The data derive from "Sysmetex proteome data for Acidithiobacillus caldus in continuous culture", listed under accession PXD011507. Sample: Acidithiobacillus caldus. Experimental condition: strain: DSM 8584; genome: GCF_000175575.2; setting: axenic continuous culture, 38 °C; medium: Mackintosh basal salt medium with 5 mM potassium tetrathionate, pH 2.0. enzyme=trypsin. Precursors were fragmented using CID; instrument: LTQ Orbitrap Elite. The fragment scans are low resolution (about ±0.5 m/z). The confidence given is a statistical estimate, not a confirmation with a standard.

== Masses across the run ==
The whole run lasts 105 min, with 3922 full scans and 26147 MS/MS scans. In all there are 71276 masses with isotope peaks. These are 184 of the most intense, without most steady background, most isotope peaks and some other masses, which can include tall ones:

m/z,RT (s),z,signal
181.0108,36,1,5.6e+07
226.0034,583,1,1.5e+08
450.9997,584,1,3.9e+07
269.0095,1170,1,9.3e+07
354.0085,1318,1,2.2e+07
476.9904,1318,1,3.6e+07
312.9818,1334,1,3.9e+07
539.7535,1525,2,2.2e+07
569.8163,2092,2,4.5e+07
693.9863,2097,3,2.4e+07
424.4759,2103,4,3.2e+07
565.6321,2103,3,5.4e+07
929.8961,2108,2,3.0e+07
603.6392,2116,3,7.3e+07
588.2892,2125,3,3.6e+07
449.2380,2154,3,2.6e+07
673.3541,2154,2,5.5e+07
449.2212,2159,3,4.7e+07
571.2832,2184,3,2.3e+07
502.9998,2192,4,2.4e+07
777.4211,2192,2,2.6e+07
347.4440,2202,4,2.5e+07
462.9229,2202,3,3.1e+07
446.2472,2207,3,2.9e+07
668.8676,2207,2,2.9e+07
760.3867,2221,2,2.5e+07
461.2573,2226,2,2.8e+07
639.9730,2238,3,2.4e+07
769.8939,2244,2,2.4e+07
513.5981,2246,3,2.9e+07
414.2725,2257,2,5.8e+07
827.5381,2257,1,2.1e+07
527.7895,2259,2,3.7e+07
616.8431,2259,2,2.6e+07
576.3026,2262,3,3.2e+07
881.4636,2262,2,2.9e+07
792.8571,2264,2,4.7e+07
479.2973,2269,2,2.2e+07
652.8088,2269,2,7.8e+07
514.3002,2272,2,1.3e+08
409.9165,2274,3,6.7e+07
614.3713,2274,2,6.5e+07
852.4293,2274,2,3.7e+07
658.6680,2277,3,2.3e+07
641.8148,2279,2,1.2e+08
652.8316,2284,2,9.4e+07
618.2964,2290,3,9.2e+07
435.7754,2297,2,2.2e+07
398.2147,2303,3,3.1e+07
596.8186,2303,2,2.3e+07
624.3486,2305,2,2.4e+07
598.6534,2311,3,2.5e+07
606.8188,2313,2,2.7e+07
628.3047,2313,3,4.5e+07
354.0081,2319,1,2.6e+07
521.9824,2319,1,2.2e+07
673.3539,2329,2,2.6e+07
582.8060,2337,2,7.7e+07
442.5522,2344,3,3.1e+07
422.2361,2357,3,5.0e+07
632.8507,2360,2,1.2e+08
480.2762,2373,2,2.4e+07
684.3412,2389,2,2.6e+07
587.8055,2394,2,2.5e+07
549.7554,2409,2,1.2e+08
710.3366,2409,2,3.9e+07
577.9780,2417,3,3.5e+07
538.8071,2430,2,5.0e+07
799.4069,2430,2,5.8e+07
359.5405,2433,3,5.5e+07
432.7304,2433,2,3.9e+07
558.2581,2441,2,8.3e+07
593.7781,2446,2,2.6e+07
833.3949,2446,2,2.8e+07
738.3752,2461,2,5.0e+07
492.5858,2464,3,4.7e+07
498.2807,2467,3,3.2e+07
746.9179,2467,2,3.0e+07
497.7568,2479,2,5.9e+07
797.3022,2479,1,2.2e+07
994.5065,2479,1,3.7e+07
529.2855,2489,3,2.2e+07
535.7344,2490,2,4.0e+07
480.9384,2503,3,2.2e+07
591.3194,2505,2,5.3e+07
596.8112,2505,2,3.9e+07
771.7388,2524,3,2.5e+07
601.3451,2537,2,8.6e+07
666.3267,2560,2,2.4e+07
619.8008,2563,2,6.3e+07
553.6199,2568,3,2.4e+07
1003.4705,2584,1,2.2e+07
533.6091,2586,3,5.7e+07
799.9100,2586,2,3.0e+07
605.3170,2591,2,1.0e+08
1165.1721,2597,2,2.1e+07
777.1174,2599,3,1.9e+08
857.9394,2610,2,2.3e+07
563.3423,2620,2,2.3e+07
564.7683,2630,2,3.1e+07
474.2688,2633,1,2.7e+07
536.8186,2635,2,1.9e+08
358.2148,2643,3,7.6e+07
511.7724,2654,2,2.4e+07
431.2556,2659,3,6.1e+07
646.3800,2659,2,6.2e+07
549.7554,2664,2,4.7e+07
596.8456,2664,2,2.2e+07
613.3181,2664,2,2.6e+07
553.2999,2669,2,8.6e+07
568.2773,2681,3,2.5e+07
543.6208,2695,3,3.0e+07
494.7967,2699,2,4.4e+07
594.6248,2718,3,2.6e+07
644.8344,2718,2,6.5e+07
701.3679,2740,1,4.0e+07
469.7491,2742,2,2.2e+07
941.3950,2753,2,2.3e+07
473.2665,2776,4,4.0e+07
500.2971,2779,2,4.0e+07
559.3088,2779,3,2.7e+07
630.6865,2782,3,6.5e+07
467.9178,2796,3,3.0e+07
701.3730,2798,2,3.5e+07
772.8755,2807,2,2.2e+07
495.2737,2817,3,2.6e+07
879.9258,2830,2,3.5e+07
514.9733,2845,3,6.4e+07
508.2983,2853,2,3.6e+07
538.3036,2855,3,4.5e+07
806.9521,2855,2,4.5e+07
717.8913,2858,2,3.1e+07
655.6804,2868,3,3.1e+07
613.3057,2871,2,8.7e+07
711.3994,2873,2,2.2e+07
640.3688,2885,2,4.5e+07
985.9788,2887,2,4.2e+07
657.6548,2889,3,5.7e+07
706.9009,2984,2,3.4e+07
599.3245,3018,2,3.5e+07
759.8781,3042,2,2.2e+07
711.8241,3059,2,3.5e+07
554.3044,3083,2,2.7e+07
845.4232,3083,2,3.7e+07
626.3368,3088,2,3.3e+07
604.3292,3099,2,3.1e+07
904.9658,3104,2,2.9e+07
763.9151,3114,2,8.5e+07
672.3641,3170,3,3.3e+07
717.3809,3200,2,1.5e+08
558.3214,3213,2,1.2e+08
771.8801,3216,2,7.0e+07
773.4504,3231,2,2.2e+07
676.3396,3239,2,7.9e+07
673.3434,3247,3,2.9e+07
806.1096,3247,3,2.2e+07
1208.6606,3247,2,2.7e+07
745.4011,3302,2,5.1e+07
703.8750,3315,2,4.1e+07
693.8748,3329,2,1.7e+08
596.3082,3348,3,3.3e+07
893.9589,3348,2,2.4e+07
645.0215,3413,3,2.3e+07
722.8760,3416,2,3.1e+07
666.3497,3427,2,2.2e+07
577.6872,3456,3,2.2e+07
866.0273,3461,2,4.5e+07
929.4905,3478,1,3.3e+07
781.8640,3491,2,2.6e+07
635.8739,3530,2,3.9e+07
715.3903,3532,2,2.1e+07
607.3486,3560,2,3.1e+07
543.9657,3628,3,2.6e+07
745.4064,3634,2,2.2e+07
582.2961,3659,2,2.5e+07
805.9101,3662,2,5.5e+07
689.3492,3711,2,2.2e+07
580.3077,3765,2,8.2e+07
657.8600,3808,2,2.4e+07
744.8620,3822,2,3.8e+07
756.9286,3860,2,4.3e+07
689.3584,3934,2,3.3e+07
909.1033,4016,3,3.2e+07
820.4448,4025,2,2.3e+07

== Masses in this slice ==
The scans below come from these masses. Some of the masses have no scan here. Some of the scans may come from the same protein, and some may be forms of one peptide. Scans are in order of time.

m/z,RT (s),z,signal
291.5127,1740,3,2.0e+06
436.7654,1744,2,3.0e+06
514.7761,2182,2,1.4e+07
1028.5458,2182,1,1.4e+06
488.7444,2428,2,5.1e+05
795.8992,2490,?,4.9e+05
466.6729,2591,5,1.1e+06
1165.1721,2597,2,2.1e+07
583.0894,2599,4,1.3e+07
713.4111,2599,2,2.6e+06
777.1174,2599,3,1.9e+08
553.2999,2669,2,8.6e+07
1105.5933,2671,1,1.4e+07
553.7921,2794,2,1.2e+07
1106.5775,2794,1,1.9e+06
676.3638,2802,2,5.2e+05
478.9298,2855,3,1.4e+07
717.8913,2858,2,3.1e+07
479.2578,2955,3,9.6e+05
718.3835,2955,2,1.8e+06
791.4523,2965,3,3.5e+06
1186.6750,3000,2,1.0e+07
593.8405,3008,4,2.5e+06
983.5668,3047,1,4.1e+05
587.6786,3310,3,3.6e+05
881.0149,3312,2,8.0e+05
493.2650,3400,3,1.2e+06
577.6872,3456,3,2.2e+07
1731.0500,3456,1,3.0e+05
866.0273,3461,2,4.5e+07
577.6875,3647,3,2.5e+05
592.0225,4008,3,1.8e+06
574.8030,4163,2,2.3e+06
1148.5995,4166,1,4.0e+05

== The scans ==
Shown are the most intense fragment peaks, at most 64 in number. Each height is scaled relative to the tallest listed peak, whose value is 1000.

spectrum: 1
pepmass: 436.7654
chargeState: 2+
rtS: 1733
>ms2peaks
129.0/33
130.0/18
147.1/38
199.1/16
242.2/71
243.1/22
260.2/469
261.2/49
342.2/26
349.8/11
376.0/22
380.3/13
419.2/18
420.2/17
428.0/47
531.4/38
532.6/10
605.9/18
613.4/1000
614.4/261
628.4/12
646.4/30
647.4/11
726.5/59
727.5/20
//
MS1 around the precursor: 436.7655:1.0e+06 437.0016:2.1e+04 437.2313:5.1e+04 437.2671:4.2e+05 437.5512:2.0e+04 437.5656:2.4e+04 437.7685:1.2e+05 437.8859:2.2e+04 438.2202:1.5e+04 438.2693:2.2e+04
Candidates:
#1 LLDRDIK 99%
From: OmpA-like domain-containing protein (BAE30_09820, A0A1E7YU63)
Fragment matches: 147.1 y1; 242.2 y2-H2O; 260.2 y2; 342.2 b3; 428.0 prec-H2O++; 531.4 y4; 532.6 y4 iso1; 613.4 b5; 614.4 b5 iso1; 628.4 y5-H2O; 646.4 y5; 647.4 y5 iso1; 726.5 b6; 727.5 b6 iso1

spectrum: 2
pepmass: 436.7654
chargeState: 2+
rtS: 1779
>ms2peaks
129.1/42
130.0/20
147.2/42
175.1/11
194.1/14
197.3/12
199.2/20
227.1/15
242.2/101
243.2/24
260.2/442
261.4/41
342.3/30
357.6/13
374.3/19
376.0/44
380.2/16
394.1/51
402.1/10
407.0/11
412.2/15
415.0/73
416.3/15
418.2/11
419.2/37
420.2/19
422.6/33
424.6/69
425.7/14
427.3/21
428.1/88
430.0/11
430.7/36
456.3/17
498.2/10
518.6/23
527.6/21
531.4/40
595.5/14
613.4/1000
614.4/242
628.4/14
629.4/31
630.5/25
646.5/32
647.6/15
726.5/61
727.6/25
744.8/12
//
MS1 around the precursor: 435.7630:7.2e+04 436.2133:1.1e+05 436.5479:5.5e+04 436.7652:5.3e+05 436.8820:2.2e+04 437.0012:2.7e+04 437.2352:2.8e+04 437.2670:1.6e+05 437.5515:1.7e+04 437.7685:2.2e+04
The same precursor as scan 1. The peaks in common include that scan's b3, b5, b6, y1, y2, y4 and y5.
Candidates:
#1 LLDRDIK 99%
From: OmpA-like domain-containing protein (BAE30_09820, A0A1E7YU63)
Fragment matches: 129.1 y1-H2O; 147.2 y1; 199.2 a2; 242.2 y2-H2O; 260.2 y2; 342.3 b3; 428.1 prec-H2O++; 531.4 y4; 613.4 b5; 614.4 b5 iso1; 629.4 y5-NH3; 646.5 y5; 647.6 y5 iso1; 726.5 b6; 727.6 b6 iso1

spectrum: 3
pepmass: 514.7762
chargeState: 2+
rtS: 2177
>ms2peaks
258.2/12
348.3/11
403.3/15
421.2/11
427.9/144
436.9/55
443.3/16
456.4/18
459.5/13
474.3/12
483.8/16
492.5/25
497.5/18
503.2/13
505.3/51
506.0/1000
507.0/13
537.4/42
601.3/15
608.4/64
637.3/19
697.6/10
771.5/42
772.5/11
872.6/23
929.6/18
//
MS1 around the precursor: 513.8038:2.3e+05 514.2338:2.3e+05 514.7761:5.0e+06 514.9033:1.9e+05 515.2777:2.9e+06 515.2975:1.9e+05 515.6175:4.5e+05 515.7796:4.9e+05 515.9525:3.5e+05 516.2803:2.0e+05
Candidates:
#1 VGTYAYNLK 99%
From: OmpA-like domain-containing protein (BAE30_09820, A0A1E7YU63)
Fragment matches: 427.9 y7-H2O++; 436.9 y7++; 492.5 b5; 506.0 prec-H2O++; 537.4 y4; 608.4 y5; 771.5 y6; 772.5 y6 iso1; 872.6 y7

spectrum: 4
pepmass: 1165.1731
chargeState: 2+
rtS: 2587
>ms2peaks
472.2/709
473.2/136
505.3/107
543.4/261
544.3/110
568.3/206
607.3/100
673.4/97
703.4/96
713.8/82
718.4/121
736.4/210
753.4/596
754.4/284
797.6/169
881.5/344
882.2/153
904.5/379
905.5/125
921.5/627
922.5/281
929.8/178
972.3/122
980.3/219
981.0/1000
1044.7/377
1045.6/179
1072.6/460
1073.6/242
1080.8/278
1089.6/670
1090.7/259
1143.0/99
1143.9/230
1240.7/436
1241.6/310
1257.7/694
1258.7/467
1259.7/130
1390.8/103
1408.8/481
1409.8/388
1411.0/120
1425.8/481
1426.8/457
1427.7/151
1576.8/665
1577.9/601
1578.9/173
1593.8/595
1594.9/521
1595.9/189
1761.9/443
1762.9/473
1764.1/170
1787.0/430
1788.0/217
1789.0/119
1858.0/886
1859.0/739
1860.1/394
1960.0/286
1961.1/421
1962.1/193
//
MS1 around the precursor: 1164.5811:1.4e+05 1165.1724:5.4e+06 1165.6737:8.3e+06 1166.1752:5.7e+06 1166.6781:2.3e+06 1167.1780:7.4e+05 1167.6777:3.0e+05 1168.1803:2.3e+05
Candidates:
#1 VAAKPTPAPAPAPAPAPAPIAPVEK 90%
From: OmpA-like domain-containing protein (BAE30_09820, A0A1E7YU63)
Fragment matches: 472.2 y4; 473.2 y4 iso1; 543.4 y5; 544.3 y5 iso1; 568.3 b6; 713.8 y15++; 718.4 b8-H2O; 736.4 b8; 753.4 y7; 754.4 y7 iso1; 797.6 y17++; 881.5 y19++; 904.5 b10; 905.5 b10 iso1; 921.5 y9; 922.5 y9 iso1; 981.0 y21++; 1044.7 y22++; 1072.6 b12; 1073.6 b12 iso1; 1089.6 y11; 1090.7 y11 iso1; 1240.7 b14; 1241.6 b14 iso1; 1257.7 y13; 1258.7 y13 iso1; 1390.8 b16-H2O; 1408.8 b16; 1409.8 b16 iso1; 1425.8 y15; 1426.8 y15 iso1; 1576.8 b18; 1577.9 b18 iso1; 1593.8 y17; 1594.9 y17 iso1; 1761.9 y19; 1762.9 y19 iso1; 1787.0 b20; 1788.0 b20 iso1; 1858.0 b21; 1859.0 b21 iso1; 1960.0 y21; 1961.1 y21 iso1

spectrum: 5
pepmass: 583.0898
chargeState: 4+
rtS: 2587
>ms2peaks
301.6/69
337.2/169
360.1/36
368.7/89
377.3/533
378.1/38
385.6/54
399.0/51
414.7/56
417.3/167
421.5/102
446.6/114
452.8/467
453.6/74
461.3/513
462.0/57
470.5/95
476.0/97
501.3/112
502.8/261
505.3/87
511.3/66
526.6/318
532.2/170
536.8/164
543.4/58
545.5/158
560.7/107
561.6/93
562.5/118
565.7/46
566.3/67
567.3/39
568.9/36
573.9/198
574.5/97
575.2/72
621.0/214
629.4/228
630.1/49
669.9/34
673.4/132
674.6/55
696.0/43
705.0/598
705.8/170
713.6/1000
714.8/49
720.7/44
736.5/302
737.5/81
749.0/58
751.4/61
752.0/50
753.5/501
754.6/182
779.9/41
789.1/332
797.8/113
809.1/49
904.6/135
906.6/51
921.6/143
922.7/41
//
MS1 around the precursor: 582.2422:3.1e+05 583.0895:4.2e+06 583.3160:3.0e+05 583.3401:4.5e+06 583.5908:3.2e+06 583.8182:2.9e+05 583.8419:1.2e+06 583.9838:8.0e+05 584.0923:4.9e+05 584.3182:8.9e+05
Same neutral mass as scan 4, at another charge and at about the same time. The peaks in common include that scan's b8, b10, y5, y7, y9, y15++ and y17++.
Candidates:
#1 VAAKPTPAPAPAPAPAPAPIAPVEK 90%
From: OmpA-like domain-containing protein (BAE30_09820, A0A1E7YU63)
Fragment matches: 377.3 y7++; 417.3 b9++; 452.8 b10++; 461.3 y9++; 501.3 b11++; 536.8 b12++; 543.4 y5; 545.5 y11++; 629.4 y13++; 705.0 b16++; 713.6 y15++; 736.5 b8; 737.5 b8 iso1; 749.0 y16++; 753.5 y7; 754.6 y7 iso1; 789.1 b18++; 797.8 y17++; 904.6 b10; 921.6 y9; 922.7 y9 iso1

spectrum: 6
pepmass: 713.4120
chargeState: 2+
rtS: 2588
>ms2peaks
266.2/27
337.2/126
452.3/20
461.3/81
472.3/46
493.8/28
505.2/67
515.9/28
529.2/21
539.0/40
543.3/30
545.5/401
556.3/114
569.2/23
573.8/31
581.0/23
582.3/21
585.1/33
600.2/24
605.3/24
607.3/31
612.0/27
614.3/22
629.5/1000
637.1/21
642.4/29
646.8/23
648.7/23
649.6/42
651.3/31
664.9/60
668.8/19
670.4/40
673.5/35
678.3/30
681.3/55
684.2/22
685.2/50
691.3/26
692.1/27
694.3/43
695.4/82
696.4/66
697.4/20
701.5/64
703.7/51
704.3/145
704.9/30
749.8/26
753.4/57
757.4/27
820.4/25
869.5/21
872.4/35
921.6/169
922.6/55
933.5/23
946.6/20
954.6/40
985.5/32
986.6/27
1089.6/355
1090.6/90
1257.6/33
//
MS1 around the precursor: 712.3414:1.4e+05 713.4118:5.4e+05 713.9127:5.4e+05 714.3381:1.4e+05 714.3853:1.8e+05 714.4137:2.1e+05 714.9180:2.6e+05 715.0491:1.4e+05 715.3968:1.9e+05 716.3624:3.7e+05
Against scan 5, this peptide measures about 903.52 Da lighter. The two peak together, so the shorter may have broken off the longer in the ion source. The peaks in common include scan 5's y5, y7, y9, y9++, y11++ and y13++.
Candidates:
#1 PAPAPAPAPIAPVEK 99%
From: OmpA-like domain-containing protein (BAE30_09820, A0A1E7YU63)
Fragment matches: 266.2 b3; 337.2 b4; 461.3 y9++; 472.3 y4; 505.2 b6; 543.3 y5; 545.5 y11++; 629.5 y13++; 664.9 y14++; 673.5 b8; 704.3 prec-H2O++; 753.4 y7; 921.6 y9; 922.6 y9 iso1; 954.6 b11; 1089.6 y11; 1090.6 y11 iso1

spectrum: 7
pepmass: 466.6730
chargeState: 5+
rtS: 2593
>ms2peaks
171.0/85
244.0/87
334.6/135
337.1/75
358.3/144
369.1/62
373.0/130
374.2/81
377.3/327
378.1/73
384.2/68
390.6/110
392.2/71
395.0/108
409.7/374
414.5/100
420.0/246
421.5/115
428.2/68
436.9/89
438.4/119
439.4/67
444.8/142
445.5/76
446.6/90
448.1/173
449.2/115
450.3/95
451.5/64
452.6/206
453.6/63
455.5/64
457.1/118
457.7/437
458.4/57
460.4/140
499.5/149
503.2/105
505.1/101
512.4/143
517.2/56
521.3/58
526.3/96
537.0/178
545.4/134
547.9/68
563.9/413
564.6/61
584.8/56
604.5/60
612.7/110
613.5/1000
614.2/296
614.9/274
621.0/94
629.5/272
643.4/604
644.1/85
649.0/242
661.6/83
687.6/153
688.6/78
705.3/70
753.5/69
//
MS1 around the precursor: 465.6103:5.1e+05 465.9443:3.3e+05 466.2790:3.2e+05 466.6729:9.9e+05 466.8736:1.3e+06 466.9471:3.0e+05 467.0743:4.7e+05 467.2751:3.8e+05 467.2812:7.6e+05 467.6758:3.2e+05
Same neutral mass as scan 5, in a different charge state and at about the same time. Shared peaks include that scan's b12++, y7++ and y13++.
Candidates:
#1 VAAKPTPAPAPAPAPAPAPIAPVEK 90%
From: OmpA-like domain-containing protein (BAE30_09820, A0A1E7YU63)
Fragment matches: 171.0 b2; 377.3 y7++; 526.3 y5-NH3; 537.0 b12++; 629.5 y13++

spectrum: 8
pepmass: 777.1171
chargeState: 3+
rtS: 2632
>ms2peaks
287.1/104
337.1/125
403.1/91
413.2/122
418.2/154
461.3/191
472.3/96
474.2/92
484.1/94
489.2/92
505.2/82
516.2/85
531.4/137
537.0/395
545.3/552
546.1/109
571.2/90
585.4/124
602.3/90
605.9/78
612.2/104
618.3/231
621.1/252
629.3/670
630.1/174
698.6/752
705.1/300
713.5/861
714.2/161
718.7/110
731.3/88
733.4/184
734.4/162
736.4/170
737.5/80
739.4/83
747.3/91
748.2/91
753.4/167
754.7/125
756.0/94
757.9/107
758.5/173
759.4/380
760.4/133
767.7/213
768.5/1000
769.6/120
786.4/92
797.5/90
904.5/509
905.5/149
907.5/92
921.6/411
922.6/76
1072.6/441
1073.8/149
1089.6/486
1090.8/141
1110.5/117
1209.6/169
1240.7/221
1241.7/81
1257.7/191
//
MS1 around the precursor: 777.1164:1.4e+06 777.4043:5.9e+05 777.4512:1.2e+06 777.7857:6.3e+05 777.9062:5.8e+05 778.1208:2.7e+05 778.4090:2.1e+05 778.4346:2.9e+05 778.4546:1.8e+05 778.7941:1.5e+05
Same neutral mass as scan 5, in a different charge state. Shared peaks include scan 5's b16++, y7, y9, y9++, y11++, y13++, y15++ and y17++.
Candidates:
#1 VAAKPTPAPAPAPAPAPAPIAPVEK 90%
From: OmpA-like domain-containing protein (BAE30_09820, A0A1E7YU63)
Fragment matches: 461.3 y9++; 472.3 y4; 537.0 b12++; 545.3 y11++; 585.4 b13++; 629.3 y13++; 705.1 b16++; 713.5 y15++; 736.4 b8; 737.5 b8 iso1; 753.4 y7; 797.5 y17++; 904.5 b10; 905.5 b10 iso1; 921.6 y9; 922.6 y9 iso1; 1072.6 b12; 1089.6 y11; 1090.8 y11 iso1; 1240.7 b14; 1241.7 b14 iso1; 1257.7 y13

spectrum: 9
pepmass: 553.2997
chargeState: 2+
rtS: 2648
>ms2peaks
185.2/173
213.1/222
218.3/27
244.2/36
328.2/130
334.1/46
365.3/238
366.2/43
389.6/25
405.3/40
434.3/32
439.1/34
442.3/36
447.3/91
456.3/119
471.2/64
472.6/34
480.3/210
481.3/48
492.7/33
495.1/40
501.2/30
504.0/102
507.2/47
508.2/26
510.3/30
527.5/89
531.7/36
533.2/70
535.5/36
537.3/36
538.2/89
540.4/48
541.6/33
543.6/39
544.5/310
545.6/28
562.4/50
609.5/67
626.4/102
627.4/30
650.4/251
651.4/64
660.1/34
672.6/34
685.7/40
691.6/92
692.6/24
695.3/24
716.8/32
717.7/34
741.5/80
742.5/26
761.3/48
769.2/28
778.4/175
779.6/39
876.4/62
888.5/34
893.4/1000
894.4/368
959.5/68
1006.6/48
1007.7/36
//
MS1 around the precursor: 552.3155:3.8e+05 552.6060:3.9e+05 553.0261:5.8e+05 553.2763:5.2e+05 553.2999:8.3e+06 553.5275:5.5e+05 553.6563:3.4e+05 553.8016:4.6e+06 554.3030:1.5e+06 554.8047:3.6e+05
Candidates:
#1 VLDQVADFAK 99%
From: OmpA-like domain-containing protein (BAE30_09820, A0A1E7YU63)
Fragment matches: 185.2 a2; 213.1 b2; 218.3 y2; 328.2 b3; 365.3 y3; 366.2 y3 iso1; 447.3 y8++; 456.3 b4; 480.3 y4; 481.3 y4 iso1; 504.0 y9++; 533.2 y5-H2O; 537.3 b5-H2O; 544.5 prec-H2O++; 626.4 b6; 627.4 b6 iso1; 650.4 y6; 651.4 y6 iso1; 741.5 b7; 742.5 b7 iso1; 778.4 y7; 779.6 y7 iso1; 876.4 y8-NH3; 888.5 b8; 893.4 y8; 894.4 y8 iso1; 959.5 b9; 1006.6 y9; 1007.7 y9 iso1

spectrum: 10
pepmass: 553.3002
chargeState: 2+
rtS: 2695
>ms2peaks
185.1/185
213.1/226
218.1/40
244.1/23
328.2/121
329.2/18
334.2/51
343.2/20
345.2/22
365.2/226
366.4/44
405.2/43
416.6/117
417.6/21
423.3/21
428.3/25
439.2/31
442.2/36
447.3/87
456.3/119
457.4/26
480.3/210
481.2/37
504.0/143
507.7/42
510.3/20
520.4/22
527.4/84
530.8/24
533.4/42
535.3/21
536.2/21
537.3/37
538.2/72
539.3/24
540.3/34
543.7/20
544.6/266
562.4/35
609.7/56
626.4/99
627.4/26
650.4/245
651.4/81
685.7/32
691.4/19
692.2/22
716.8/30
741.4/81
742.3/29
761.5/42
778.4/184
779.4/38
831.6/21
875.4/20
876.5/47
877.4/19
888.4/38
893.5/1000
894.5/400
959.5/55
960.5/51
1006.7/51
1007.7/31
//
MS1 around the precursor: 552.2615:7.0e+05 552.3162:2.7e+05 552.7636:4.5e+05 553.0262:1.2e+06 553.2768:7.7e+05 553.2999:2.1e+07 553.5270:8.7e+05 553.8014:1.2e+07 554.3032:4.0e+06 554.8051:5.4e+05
The same precursor as scan 9. Shared peaks include that scan's y2, y3, y4, y6, y7, y8, y8++ and y9++.
Candidates:
#1 VLDQVADFAK 99%
From: OmpA-like domain-containing protein (BAE30_09820, A0A1E7YU63)
Fragment matches: 185.1 a2; 213.1 b2; 218.1 y2; 328.2 b3; 365.2 y3; 366.4 y3 iso1; 428.3 a4; 439.2 b4-NH3; 447.3 y8++; 456.3 b4; 457.4 b4 iso1; 480.3 y4; 481.2 y4 iso1; 504.0 y9++; 527.4 a5; 533.4 y5-H2O; 537.3 b5-H2O; 538.2 b5-NH3; 539.3 b5-NH3 iso1; 544.6 prec-H2O++; 626.4 b6; 627.4 b6 iso1; 650.4 y6; 651.4 y6 iso1; 741.4 b7; 742.3 b7 iso1; 761.5 y7-NH3; 778.4 y7; 779.4 y7 iso1; 875.4 y8-H2O; 876.5 y8-NH3; 877.4 y8-NH3 iso1; 888.4 b8; 893.5 y8; 894.5 y8 iso1; 959.5 b9

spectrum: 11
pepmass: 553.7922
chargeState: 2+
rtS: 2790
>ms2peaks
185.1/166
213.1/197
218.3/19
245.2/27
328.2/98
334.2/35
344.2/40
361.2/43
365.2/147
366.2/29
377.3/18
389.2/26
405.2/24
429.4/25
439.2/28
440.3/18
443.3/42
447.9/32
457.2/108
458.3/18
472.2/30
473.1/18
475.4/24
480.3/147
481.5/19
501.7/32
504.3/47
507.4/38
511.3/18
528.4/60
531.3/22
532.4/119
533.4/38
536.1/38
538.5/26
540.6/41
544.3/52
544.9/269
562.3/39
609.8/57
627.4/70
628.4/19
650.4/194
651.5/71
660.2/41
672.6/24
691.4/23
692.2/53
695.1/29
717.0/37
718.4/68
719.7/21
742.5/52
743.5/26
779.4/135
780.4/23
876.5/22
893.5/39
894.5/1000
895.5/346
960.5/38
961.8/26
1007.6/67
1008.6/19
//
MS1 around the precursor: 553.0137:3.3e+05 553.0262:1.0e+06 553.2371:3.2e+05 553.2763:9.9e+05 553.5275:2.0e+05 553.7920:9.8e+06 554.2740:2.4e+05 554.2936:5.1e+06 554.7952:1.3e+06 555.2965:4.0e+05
Against scan 10, the neutral mass is about 0.98 Da heavier. Recurring here: that scan's b2, b3, y2, y3, y4, y6 and y9++.
Candidates:
#1 VLDQ[+0.9840]VADFAK 99%
From: OmpA-like domain-containing protein (BAE30_09820, A0A1E7YU63)
Fragment matches: 185.1 a2; 213.1 b2; 218.3 y2; 328.2 b3; 365.2 y3; 366.2 y3 iso1; 429.4 a4; 439.2 b4-H2O; 447.9 y8++; 457.2 b4; 458.3 b4 iso1; 480.3 y4; 481.5 y4 iso1; 504.3 y9++; 528.4 a5; 544.9 prec-H2O++; 627.4 b6; 628.4 b6 iso1; 650.4 y6; 651.5 y6 iso1; 742.5 b7; 743.5 b7 iso1; 779.4 y7; 780.4 y7 iso1; 876.5 y8-H2O; 894.5 y8; 895.5 y8 iso1; 960.5 b9; 1007.6 y9; 1008.6 y9 iso1

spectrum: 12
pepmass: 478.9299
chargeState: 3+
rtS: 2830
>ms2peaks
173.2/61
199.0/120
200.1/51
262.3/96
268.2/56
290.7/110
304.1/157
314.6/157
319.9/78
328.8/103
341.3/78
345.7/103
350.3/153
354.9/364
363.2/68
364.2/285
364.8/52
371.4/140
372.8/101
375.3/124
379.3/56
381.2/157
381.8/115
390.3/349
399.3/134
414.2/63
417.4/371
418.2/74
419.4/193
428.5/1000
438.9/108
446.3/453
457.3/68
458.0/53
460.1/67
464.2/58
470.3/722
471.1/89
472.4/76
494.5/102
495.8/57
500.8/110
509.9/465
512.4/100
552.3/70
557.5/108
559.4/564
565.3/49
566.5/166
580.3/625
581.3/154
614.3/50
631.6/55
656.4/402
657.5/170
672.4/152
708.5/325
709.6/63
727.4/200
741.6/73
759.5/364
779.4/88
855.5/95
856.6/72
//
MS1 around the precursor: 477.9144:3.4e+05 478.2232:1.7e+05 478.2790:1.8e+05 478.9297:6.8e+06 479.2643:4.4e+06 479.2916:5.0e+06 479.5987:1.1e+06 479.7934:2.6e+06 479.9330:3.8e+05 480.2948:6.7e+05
Candidates:
#1 LRAESVAQYLER 99%
From: OmpA-like domain-containing protein (BAE30_09820, A0A1E7YU63)
Fragment matches: 290.7 y4++; 304.1 y2; 328.8 b6++; 341.3 b3; 354.9 y5++; 364.2 b7++; 381.2 y6-H2O++; 390.3 y6++; 399.3 y3-H2O; 417.4 y3; 419.4 b8-H2O++; 428.5 b8++; 470.3 b4; 471.1 b4 iso1; 500.8 b9-H2O++; 509.9 b9++; 557.5 b10-H2O++ or b5; 566.5 b10++; 580.3 y4; 581.3 y4 iso1; 656.4 b6; 657.5 b6 iso1; 708.5 y5; 709.6 y5 iso1; 727.4 b7; 779.4 y6; 855.5 b8

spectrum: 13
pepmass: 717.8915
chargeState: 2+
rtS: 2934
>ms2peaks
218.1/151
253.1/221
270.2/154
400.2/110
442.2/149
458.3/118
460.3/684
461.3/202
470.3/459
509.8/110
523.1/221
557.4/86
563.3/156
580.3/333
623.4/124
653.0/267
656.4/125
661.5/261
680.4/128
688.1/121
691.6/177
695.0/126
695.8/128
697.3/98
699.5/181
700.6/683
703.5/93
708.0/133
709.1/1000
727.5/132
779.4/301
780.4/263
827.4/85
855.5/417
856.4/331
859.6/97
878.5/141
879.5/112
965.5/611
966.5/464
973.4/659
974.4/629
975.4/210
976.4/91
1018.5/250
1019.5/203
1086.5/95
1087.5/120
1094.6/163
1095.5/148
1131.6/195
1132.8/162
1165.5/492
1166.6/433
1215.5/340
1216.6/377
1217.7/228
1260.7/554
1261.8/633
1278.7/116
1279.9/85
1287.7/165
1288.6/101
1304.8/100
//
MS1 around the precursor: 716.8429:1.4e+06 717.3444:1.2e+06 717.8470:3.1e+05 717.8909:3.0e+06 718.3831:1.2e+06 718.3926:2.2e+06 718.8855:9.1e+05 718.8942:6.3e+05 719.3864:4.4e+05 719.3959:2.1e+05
The same neutral mass as scan 12, at another charge, but 2 min later. Shared peaks include scan 12's b4, b6, b7, b8, b9++, y4 and y6.
Candidates:
#1 LRAESVAQYLER 99%
From: OmpA-like domain-containing protein (BAE30_09820, A0A1E7YU63)
Fragment matches: 253.1 b2-NH3; 270.2 b2; 400.2 y3-NH3; 442.2 a4; 470.3 b4; 509.8 b9++; 557.4 b5; 563.3 y4-NH3; 580.3 y4; 656.4 b6; 661.5 y11++; 699.5 a7; 709.1 prec-H2O++; 727.5 b7; 779.4 y6; 855.5 b8; 878.5 y7; 965.5 y8; 966.5 y8 iso1; 1018.5 b9; 1019.5 b9 iso1; 1094.6 y9; 1131.6 b10; 1132.8 b10 iso1; 1165.5 y10; 1166.6 y10 iso1; 1260.7 b11

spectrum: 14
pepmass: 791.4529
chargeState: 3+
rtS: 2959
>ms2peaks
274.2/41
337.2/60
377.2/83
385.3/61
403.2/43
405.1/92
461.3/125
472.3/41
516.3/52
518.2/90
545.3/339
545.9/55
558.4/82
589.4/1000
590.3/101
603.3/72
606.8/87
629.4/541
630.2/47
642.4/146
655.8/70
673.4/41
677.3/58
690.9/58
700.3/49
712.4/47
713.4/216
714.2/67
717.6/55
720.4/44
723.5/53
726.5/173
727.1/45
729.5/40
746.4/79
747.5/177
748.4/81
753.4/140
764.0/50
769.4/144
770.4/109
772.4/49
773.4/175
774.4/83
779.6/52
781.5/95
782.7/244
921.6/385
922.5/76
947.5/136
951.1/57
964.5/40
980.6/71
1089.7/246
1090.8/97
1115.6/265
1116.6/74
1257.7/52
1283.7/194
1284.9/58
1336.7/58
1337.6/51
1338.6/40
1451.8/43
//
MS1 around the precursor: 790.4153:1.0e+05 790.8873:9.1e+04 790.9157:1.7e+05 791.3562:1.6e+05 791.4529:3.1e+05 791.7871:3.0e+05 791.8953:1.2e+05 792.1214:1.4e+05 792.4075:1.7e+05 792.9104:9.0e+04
Candidates:
#1 [+43.0058]-VAAKPTPAPAPAPAPAPAPIAPVEK 30%
From: OmpA-like domain-containing protein (BAE30_09820, A0A1E7YU63), if the peptide is right
Fragment matches: 377.2 y7++; 385.3 a4; 461.3 y9++; 472.3 y4; 545.3 y11++; 558.4 b12++; 606.8 b13++; 629.4 y13++; 642.4 b14++; 690.9 b15++; 713.4 y15++; 726.5 b16++; 753.4 y7; 779.6 b8; 921.6 y9; 922.5 y9 iso1; 947.5 b10; 951.1 b21++; 980.6 y21++; 1089.7 y11; 1090.8 y11 iso1; 1115.6 b12 or y24++; 1257.7 y13; 1283.7 b14; 1284.9 b14 iso1; 1451.8 b16

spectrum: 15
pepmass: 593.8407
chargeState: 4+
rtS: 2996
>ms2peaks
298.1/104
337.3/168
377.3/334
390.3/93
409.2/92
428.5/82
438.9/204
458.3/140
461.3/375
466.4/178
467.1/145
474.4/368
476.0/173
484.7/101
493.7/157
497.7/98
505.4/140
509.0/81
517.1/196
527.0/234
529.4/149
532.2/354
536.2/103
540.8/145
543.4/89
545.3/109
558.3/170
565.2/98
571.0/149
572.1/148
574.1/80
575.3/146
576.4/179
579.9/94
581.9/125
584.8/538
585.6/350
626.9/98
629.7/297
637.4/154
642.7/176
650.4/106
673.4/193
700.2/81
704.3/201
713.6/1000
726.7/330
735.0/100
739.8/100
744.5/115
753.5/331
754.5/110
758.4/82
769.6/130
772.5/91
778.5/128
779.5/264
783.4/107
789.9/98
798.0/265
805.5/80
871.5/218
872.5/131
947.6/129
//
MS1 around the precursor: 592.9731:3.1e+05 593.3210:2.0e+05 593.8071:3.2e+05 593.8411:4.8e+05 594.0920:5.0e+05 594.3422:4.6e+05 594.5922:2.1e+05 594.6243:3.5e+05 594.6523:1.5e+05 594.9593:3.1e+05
Candidates: no peptide assigned

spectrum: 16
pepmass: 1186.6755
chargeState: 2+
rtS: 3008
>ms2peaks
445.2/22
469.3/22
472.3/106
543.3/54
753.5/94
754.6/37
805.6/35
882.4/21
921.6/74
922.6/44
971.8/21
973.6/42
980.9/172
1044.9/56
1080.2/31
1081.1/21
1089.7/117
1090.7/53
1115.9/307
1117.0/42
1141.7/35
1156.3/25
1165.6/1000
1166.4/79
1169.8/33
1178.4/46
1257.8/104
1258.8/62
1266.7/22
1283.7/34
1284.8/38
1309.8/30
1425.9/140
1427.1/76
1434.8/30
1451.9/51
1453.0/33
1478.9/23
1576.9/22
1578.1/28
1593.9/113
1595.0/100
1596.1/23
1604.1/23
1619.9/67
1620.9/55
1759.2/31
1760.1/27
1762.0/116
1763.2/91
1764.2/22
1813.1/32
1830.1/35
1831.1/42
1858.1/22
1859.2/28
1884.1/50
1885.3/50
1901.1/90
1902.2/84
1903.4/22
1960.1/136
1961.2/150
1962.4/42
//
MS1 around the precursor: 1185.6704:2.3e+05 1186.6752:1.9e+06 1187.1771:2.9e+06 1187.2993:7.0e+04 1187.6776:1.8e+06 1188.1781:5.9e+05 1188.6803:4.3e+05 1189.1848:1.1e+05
Compared with scan 4, the neutral mass is about 43.00 Da heavier. The peaks in common include that scan's y9, y11, y13, y15, y17, y19, y21 and y21++. Moved by the same mass: that scan's b14 to 1283.7, b16 to 1451.9, b18 to 1619.9, b20 to 1830.1, b21 to 1901.1.
Candidates:
#1 [+43.0058]-VAAKPTPAPAPAPAPAPAPIAPVEK 80%
From: OmpA-like domain-containing protein (BAE30_09820, A0A1E7YU63), if the peptide is right
Fragment matches: 472.3 y4; 543.3 y5; 753.5 y7; 754.6 y7 iso1; 921.6 y9; 922.6 y9 iso1; 980.9 y21++; 1080.2 y23++; 1089.7 y11; 1090.7 y11 iso1; 1115.9 y24++; 1257.8 y13; 1258.8 y13 iso1; 1266.7 b14-NH3; 1283.7 b14; 1425.9 y15; 1434.8 b16-NH3; 1451.9 b16; 1453.0 b16 iso1; 1478.9 y16-H2O; 1576.9 y17-NH3; 1593.9 y17; 1595.0 y17 iso1; 1619.9 b18; 1620.9 b18 iso1; 1762.0 y19; 1763.2 y19 iso1; 1813.1 b20-NH3; 1830.1 b20; 1831.1 b20 iso1; 1884.1 b21-NH3; 1885.3 b21-NH3 iso1; 1901.1 b21; 1902.2 b21 iso1; 1960.1 y21; 1961.2 y21 iso1

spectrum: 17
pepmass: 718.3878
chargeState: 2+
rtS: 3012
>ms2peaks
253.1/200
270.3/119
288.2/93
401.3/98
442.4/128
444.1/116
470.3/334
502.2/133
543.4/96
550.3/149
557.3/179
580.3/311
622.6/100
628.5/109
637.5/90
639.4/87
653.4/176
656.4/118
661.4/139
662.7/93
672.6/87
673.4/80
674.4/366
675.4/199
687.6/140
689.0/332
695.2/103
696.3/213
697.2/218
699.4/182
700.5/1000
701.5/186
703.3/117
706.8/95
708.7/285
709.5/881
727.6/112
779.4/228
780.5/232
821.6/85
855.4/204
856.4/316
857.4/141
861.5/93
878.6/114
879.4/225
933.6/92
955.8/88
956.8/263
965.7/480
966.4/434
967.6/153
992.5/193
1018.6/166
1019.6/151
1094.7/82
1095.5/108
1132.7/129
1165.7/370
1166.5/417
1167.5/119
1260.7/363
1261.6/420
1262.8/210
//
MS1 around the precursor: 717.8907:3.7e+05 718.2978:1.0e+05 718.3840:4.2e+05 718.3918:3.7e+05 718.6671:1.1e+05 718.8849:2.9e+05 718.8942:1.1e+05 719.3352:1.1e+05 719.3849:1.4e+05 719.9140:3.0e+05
Against scan 13, the neutral mass is about 0.99 Da heavier. Recurring here: scan 13's b2, b4, b5, b6 and y4.
Candidates:
#1 LRAESVAQ[+0.9840]YLER 85%
#2 LRAESVAQYLER via the M+1 peak 10%
The extra dalton could be deamidation or an isotope peak.
From: OmpA-like domain-containing protein (BAE30_09820, A0A1E7YU63)
Fragment matches (top candidate): 253.1 b2-NH3; 270.3 b2; 470.3 b4; 557.3 b5; 580.3 y4; 639.4 b6-NH3; 656.4 b6; 699.4 a7; 709.5 prec-H2O++; 856.4 b8; 857.4 b8 iso1; 879.4 y7; 966.4 y8; 967.6 y8 iso1; 1095.5 y9; 1132.7 b10; 1166.5 y10; 1167.5 y10 iso1; 1261.6 b11; 1262.8 b11 iso1

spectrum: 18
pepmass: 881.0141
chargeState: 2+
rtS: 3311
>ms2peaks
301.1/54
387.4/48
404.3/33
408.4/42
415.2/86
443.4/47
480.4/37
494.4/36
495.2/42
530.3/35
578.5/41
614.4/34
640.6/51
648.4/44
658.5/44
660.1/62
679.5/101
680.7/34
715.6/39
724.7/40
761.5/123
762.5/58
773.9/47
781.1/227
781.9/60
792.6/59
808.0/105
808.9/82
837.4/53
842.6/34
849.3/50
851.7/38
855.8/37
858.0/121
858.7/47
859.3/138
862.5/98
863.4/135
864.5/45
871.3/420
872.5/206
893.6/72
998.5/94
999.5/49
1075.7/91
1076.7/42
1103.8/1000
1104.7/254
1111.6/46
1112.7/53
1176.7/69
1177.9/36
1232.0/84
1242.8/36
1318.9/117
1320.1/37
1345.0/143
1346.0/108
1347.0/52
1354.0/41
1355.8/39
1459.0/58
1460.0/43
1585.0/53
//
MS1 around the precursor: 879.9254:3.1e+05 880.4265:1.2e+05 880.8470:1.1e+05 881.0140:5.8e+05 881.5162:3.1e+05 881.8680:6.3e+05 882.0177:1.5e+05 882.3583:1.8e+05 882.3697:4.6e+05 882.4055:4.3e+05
Candidates:
#1 TVLESKPITITGINFK 99%
From: a variant or close relative of OmpA-like domain-containing protein (BAE30_09820, A0A1E7YU63)
Fragment matches: 408.4 y3; 415.2 a4; 443.4 b4; 530.3 b5; 578.5 y5; 640.6 b6-H2O; 658.5 b6; 660.1 y12++; 679.5 y6; 724.7 y13++; 781.1 y14++; 792.6 y7; 808.0 b15++; 851.7 b8-NH3; 893.6 y8; 1103.8 y10; 1104.7 y10 iso1; 1318.9 y12; 1354.0 b13

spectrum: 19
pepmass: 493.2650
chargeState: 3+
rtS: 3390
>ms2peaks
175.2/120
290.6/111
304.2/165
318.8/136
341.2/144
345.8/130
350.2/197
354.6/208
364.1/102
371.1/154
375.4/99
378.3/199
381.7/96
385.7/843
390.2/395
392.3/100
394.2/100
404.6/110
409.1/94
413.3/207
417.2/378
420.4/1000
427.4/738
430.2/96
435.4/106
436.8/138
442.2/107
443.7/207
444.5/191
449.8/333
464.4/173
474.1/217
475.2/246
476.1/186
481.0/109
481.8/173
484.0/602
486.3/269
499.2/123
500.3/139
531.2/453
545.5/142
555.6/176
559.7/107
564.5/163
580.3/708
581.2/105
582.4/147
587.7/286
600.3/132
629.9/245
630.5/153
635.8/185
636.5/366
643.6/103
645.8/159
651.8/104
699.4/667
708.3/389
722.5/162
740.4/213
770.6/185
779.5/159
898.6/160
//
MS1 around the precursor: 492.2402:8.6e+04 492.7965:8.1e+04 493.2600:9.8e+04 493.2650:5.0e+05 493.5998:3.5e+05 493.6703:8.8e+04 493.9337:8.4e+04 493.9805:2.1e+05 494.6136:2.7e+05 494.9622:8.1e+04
Candidates:
#1 [+43.0058]-LRAESVAQYLER 45%
From: OmpA-like domain-containing protein (BAE30_09820, A0A1E7YU63), if the peptide is right
Fragment matches: 175.2 y1; 304.2 y2; 350.2 b6++; 385.7 b7++; 390.2 y6++; 417.2 y3; 449.8 b8++; 531.2 b9++; 580.3 y4; 581.2 y4 iso1; 582.4 b5-H2O; 587.7 b10++; 600.3 b5; 699.4 b6; 708.3 y5; 779.5 y6; 898.6 b8

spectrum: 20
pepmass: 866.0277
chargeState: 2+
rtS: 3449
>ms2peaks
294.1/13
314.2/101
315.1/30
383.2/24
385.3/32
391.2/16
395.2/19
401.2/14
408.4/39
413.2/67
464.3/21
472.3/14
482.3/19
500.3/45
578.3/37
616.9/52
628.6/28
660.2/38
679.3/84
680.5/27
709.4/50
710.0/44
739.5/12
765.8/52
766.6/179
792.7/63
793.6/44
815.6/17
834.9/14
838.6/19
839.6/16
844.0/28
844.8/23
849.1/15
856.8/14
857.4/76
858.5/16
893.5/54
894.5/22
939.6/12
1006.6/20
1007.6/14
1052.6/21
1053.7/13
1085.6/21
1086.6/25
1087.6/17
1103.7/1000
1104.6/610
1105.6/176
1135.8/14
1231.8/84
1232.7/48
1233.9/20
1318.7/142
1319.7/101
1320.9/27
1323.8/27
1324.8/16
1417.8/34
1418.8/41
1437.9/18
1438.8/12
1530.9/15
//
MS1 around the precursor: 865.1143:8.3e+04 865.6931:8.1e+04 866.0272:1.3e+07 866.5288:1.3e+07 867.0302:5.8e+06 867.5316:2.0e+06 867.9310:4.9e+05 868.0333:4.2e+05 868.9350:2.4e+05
Candidates:
#1 TVLVSKPITITGINFK 99%
From: OmpA-like domain-containing protein (BAE30_09820, A0A1E7YU63)
Fragment matches: 314.2 b3; 385.3 a4; 395.2 b4-H2O; 408.4 y3; 413.2 b4; 482.3 b5-H2O; 500.3 b5; 578.3 y5; 628.6 b6; 679.3 y6; 680.5 y6 iso1; 709.4 y13++; 893.5 y8; 894.5 y8 iso1; 1006.6 y9; 1007.6 y9 iso1; 1052.6 b10; 1053.7 b10 iso1; 1085.6 y10-H2O; 1086.6 y10-NH3; 1087.6 y10-NH3 iso1; 1103.7 y10; 1104.6 y10 iso1; 1231.8 y11; 1232.7 y11 iso1; 1318.7 y12; 1319.7 y12 iso1; 1323.8 b13; 1324.8 b13 iso1; 1417.8 y13; 1437.9 b14; 1438.8 b14 iso1

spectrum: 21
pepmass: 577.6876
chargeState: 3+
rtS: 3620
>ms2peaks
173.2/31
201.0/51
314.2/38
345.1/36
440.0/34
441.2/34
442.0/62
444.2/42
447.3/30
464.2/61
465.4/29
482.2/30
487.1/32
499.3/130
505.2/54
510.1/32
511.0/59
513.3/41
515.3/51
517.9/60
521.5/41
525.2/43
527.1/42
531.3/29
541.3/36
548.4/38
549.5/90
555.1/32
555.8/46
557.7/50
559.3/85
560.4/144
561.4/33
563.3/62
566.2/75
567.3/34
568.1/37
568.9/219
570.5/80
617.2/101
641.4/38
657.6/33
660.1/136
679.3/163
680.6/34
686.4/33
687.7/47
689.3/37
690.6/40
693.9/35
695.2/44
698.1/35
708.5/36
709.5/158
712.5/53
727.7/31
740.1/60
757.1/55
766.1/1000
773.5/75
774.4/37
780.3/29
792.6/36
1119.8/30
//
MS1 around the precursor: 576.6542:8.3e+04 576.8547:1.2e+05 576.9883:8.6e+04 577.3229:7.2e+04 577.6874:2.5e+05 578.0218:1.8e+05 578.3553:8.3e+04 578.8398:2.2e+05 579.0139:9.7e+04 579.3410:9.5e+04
The same neutral mass as scan 20, at another charge, but 3 min later. Shared peaks include scan 20's b3, y6 and y13++.
Candidates:
#1 TVLVSKPITITGINFK 90%
From: OmpA-like domain-containing protein (BAE30_09820, A0A1E7YU63)
Fragment matches: 173.2 a2; 201.0 b2; 314.2 b3; 447.3 y8++; 527.1 b10++; 560.4 y5-H2O; 568.9 b11-NH3++ or b11-H2O++; 660.1 y12++; 679.3 y6; 709.5 y13++; 766.1 y14++

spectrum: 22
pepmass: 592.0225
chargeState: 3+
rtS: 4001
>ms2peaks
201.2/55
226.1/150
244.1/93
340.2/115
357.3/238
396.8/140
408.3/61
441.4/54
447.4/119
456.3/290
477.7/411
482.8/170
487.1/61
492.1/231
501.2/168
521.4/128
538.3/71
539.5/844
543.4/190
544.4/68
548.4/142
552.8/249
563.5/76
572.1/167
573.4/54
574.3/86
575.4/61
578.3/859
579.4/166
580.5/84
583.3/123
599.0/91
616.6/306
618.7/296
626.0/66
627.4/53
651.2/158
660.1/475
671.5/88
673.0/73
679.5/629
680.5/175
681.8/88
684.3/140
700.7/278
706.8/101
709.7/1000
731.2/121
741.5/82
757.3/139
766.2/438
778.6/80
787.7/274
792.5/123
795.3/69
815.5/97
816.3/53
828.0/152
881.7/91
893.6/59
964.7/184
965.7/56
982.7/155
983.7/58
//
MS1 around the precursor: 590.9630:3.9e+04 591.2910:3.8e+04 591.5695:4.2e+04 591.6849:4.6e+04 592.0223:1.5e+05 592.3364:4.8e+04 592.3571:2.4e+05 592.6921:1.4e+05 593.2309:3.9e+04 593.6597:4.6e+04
Against scan 21, the neutral mass is about 43.00 Da heavier. Recurring here: that scan's y6, y8++, y12++, y13++ and y14++. Moved by the same mass, divided by the ion's charge: that scan's b2 to 244.1, b3 to 357.3, b10++ to 548.4.
Candidates:
#1 [+43.0058]-TVLVSKPITITGINFK 75%
From: OmpA-like domain-containing protein (BAE30_09820, A0A1E7YU63), if the peptide is right
Fragment matches: 244.1 b2; 340.2 y6++ or b3-NH3; 357.3 b3; 396.8 y7++; 408.3 y3; 441.4 b8++; 447.4 y8++; 456.3 b4; 482.8 b9-H2O++; 492.1 b9++; 521.4 y4; 539.5 b10-H2O++; 543.4 b5; 544.4 b5 iso1; 548.4 b10++; 578.3 y5; 579.4 y5 iso1; 599.0 b11++; 616.6 y11++; 627.4 b12++; 660.1 y12++; 671.5 b6; 679.5 y6; 680.5 y6 iso1; 684.3 b13++; 709.7 y13++; 766.2 y14++; 792.5 y7; 815.5 y15++; 881.7 b8; 893.6 y8; 964.7 b9-H2O; 965.7 b9-H2O iso1; 982.7 b9; 983.7 b9 iso1

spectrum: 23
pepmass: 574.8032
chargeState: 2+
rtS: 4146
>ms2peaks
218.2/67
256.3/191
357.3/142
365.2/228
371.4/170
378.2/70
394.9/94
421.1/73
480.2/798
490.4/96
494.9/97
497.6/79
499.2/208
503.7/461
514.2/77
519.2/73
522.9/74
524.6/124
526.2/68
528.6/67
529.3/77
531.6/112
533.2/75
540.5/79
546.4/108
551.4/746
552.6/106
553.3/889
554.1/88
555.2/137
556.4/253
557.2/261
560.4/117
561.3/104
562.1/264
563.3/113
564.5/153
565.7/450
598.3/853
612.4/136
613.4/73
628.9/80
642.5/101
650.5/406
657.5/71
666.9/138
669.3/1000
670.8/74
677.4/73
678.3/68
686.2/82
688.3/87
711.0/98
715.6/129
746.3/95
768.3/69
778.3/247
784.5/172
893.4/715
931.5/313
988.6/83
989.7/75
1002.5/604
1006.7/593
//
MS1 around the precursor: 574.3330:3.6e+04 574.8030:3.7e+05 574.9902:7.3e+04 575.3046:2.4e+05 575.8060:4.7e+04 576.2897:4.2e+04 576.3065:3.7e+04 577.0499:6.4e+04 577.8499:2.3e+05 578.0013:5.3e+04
Against scan 10, the neutral mass is about 43.01 Da heavier. Recurring here: that scan's y2, y3, y4, y6, y7, y8 and y9++. Moved by the same mass: scan 10's b2 to 256.3, b3 to 371.4, b4 to 499.2, b6 to 669.3, b7 to 784.5.
Candidates:
#1 [+43.0058]-VLDQVADFAK 90%
From: OmpA-like domain-containing protein (BAE30_09820, A0A1E7YU63)
Fragment matches: 218.2 y2; 256.3 b2; 365.2 y3; 371.4 b3; 480.2 y4; 499.2 b4; 503.7 y9++; 533.2 y5-H2O; 551.4 y5; 565.7 prec-H2O++; 598.3 b5; 650.5 y6; 669.3 b6; 778.3 y7; 784.5 b7; 893.4 y8; 931.5 b8; 988.6 y9-H2O; 1002.5 b9; 1006.7 y9

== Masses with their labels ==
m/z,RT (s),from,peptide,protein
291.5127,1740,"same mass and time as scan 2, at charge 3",LLDRDIK,OmpA-like domain-containing protein (A0A1E7YU63)
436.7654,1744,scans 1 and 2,LLDRDIK,OmpA-like domain-containing protein (A0A1E7YU63)
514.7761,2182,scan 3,VGTYAYNLK,OmpA-like domain-containing protein (A0A1E7YU63)
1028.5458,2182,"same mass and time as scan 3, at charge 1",VGTYAYNLK,OmpA-like domain-containing protein (A0A1E7YU63)
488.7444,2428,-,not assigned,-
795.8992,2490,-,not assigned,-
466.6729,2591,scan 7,VAAKPTPAPAPAPAPAPAPIAPVEK,OmpA-like domain-containing protein (A0A1E7YU63)
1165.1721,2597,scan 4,VAAKPTPAPAPAPAPAPAPIAPVEK,OmpA-like domain-containing protein (A0A1E7YU63)
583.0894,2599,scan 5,VAAKPTPAPAPAPAPAPAPIAPVEK,OmpA-like domain-containing protein (A0A1E7YU63)
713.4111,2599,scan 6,PAPAPAPAPIAPVEK,OmpA-like domain-containing protein (A0A1E7YU63)
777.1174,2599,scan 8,VAAKPTPAPAPAPAPAPAPIAPVEK,OmpA-like domain-containing protein (A0A1E7YU63)
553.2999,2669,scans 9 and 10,VLDQVADFAK,OmpA-like domain-containing protein (A0A1E7YU63)
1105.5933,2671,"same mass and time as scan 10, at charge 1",VLDQVADFAK,OmpA-like domain-containing protein (A0A1E7YU63)
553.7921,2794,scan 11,VLDQ[+0.9840]VADFAK,OmpA-like domain-containing protein (A0A1E7YU63)
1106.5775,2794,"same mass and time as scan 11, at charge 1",VLDQ[+0.9840]VADFAK,OmpA-like domain-containing protein (A0A1E7YU63)
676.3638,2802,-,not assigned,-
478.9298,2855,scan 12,LRAESVAQYLER,OmpA-like domain-containing protein (A0A1E7YU63)
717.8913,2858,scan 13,LRAESVAQYLER,OmpA-like domain-containing protein (A0A1E7YU63)
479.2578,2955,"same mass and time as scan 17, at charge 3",LRAESVAQ[+0.9840]YLER,OmpA-like domain-containing protein (A0A1E7YU63)
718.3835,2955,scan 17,LRAESVAQ[+0.9840]YLER,OmpA-like domain-containing protein (A0A1E7YU63)
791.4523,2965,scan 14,[+43.0058]-VAAKPTPAPAPAPAPAPAPIAPVEK (only a guess),"OmpA-like domain-containing protein (A0A1E7YU63), if the peptide is right"
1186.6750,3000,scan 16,[+43.0058]-VAAKPTPAPAPAPAPAPAPIAPVEK (uncertain),"OmpA-like domain-containing protein (A0A1E7YU63), if the peptide is right"
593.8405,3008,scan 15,not assigned,-
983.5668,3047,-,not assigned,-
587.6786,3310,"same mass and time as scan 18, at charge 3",TVLESKPITITGINFK,a variant or close relative of OmpA-like domain-containing protein (A0A1E7YU63)
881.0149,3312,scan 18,TVLESKPITITGINFK,a variant or close relative of OmpA-like domain-containing protein (A0A1E7YU63)
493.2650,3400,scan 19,[+43.0058]-LRAESVAQYLER (only a guess),"OmpA-like domain-containing protein (A0A1E7YU63), if the peptide is right"
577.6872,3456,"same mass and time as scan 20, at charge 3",TVLVSKPITITGINFK,OmpA-like domain-containing protein (A0A1E7YU63)
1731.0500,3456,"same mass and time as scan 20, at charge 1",TVLVSKPITITGINFK,OmpA-like domain-containing protein (A0A1E7YU63)
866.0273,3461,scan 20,TVLVSKPITITGINFK,OmpA-like domain-containing protein (A0A1E7YU63)
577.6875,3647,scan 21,TVLVSKPITITGINFK,OmpA-like domain-containing protein (A0A1E7YU63)
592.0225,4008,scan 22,[+43.0058]-TVLVSKPITITGINFK (uncertain),"OmpA-like domain-containing protein (A0A1E7YU63), if the peptide is right"
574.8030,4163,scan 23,[+43.0058]-VLDQVADFAK,OmpA-like domain-containing protein (A0A1E7YU63)
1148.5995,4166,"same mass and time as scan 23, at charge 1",[+43.0058]-VLDQVADFAK,OmpA-like domain-containing protein (A0A1E7YU63)

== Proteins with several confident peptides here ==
- Scans 1, 2, 3, 4, 5, 6, 7, 8, 9, 10, 11, 12, 13, 17, 18, 20, 21 and 23: 8 peptides of OmpA-like domain-containing protein (BAE30_09820, A0A1E7YU63) or of its close relatives. Scans 14, 16, 19 and 22 may belong here too.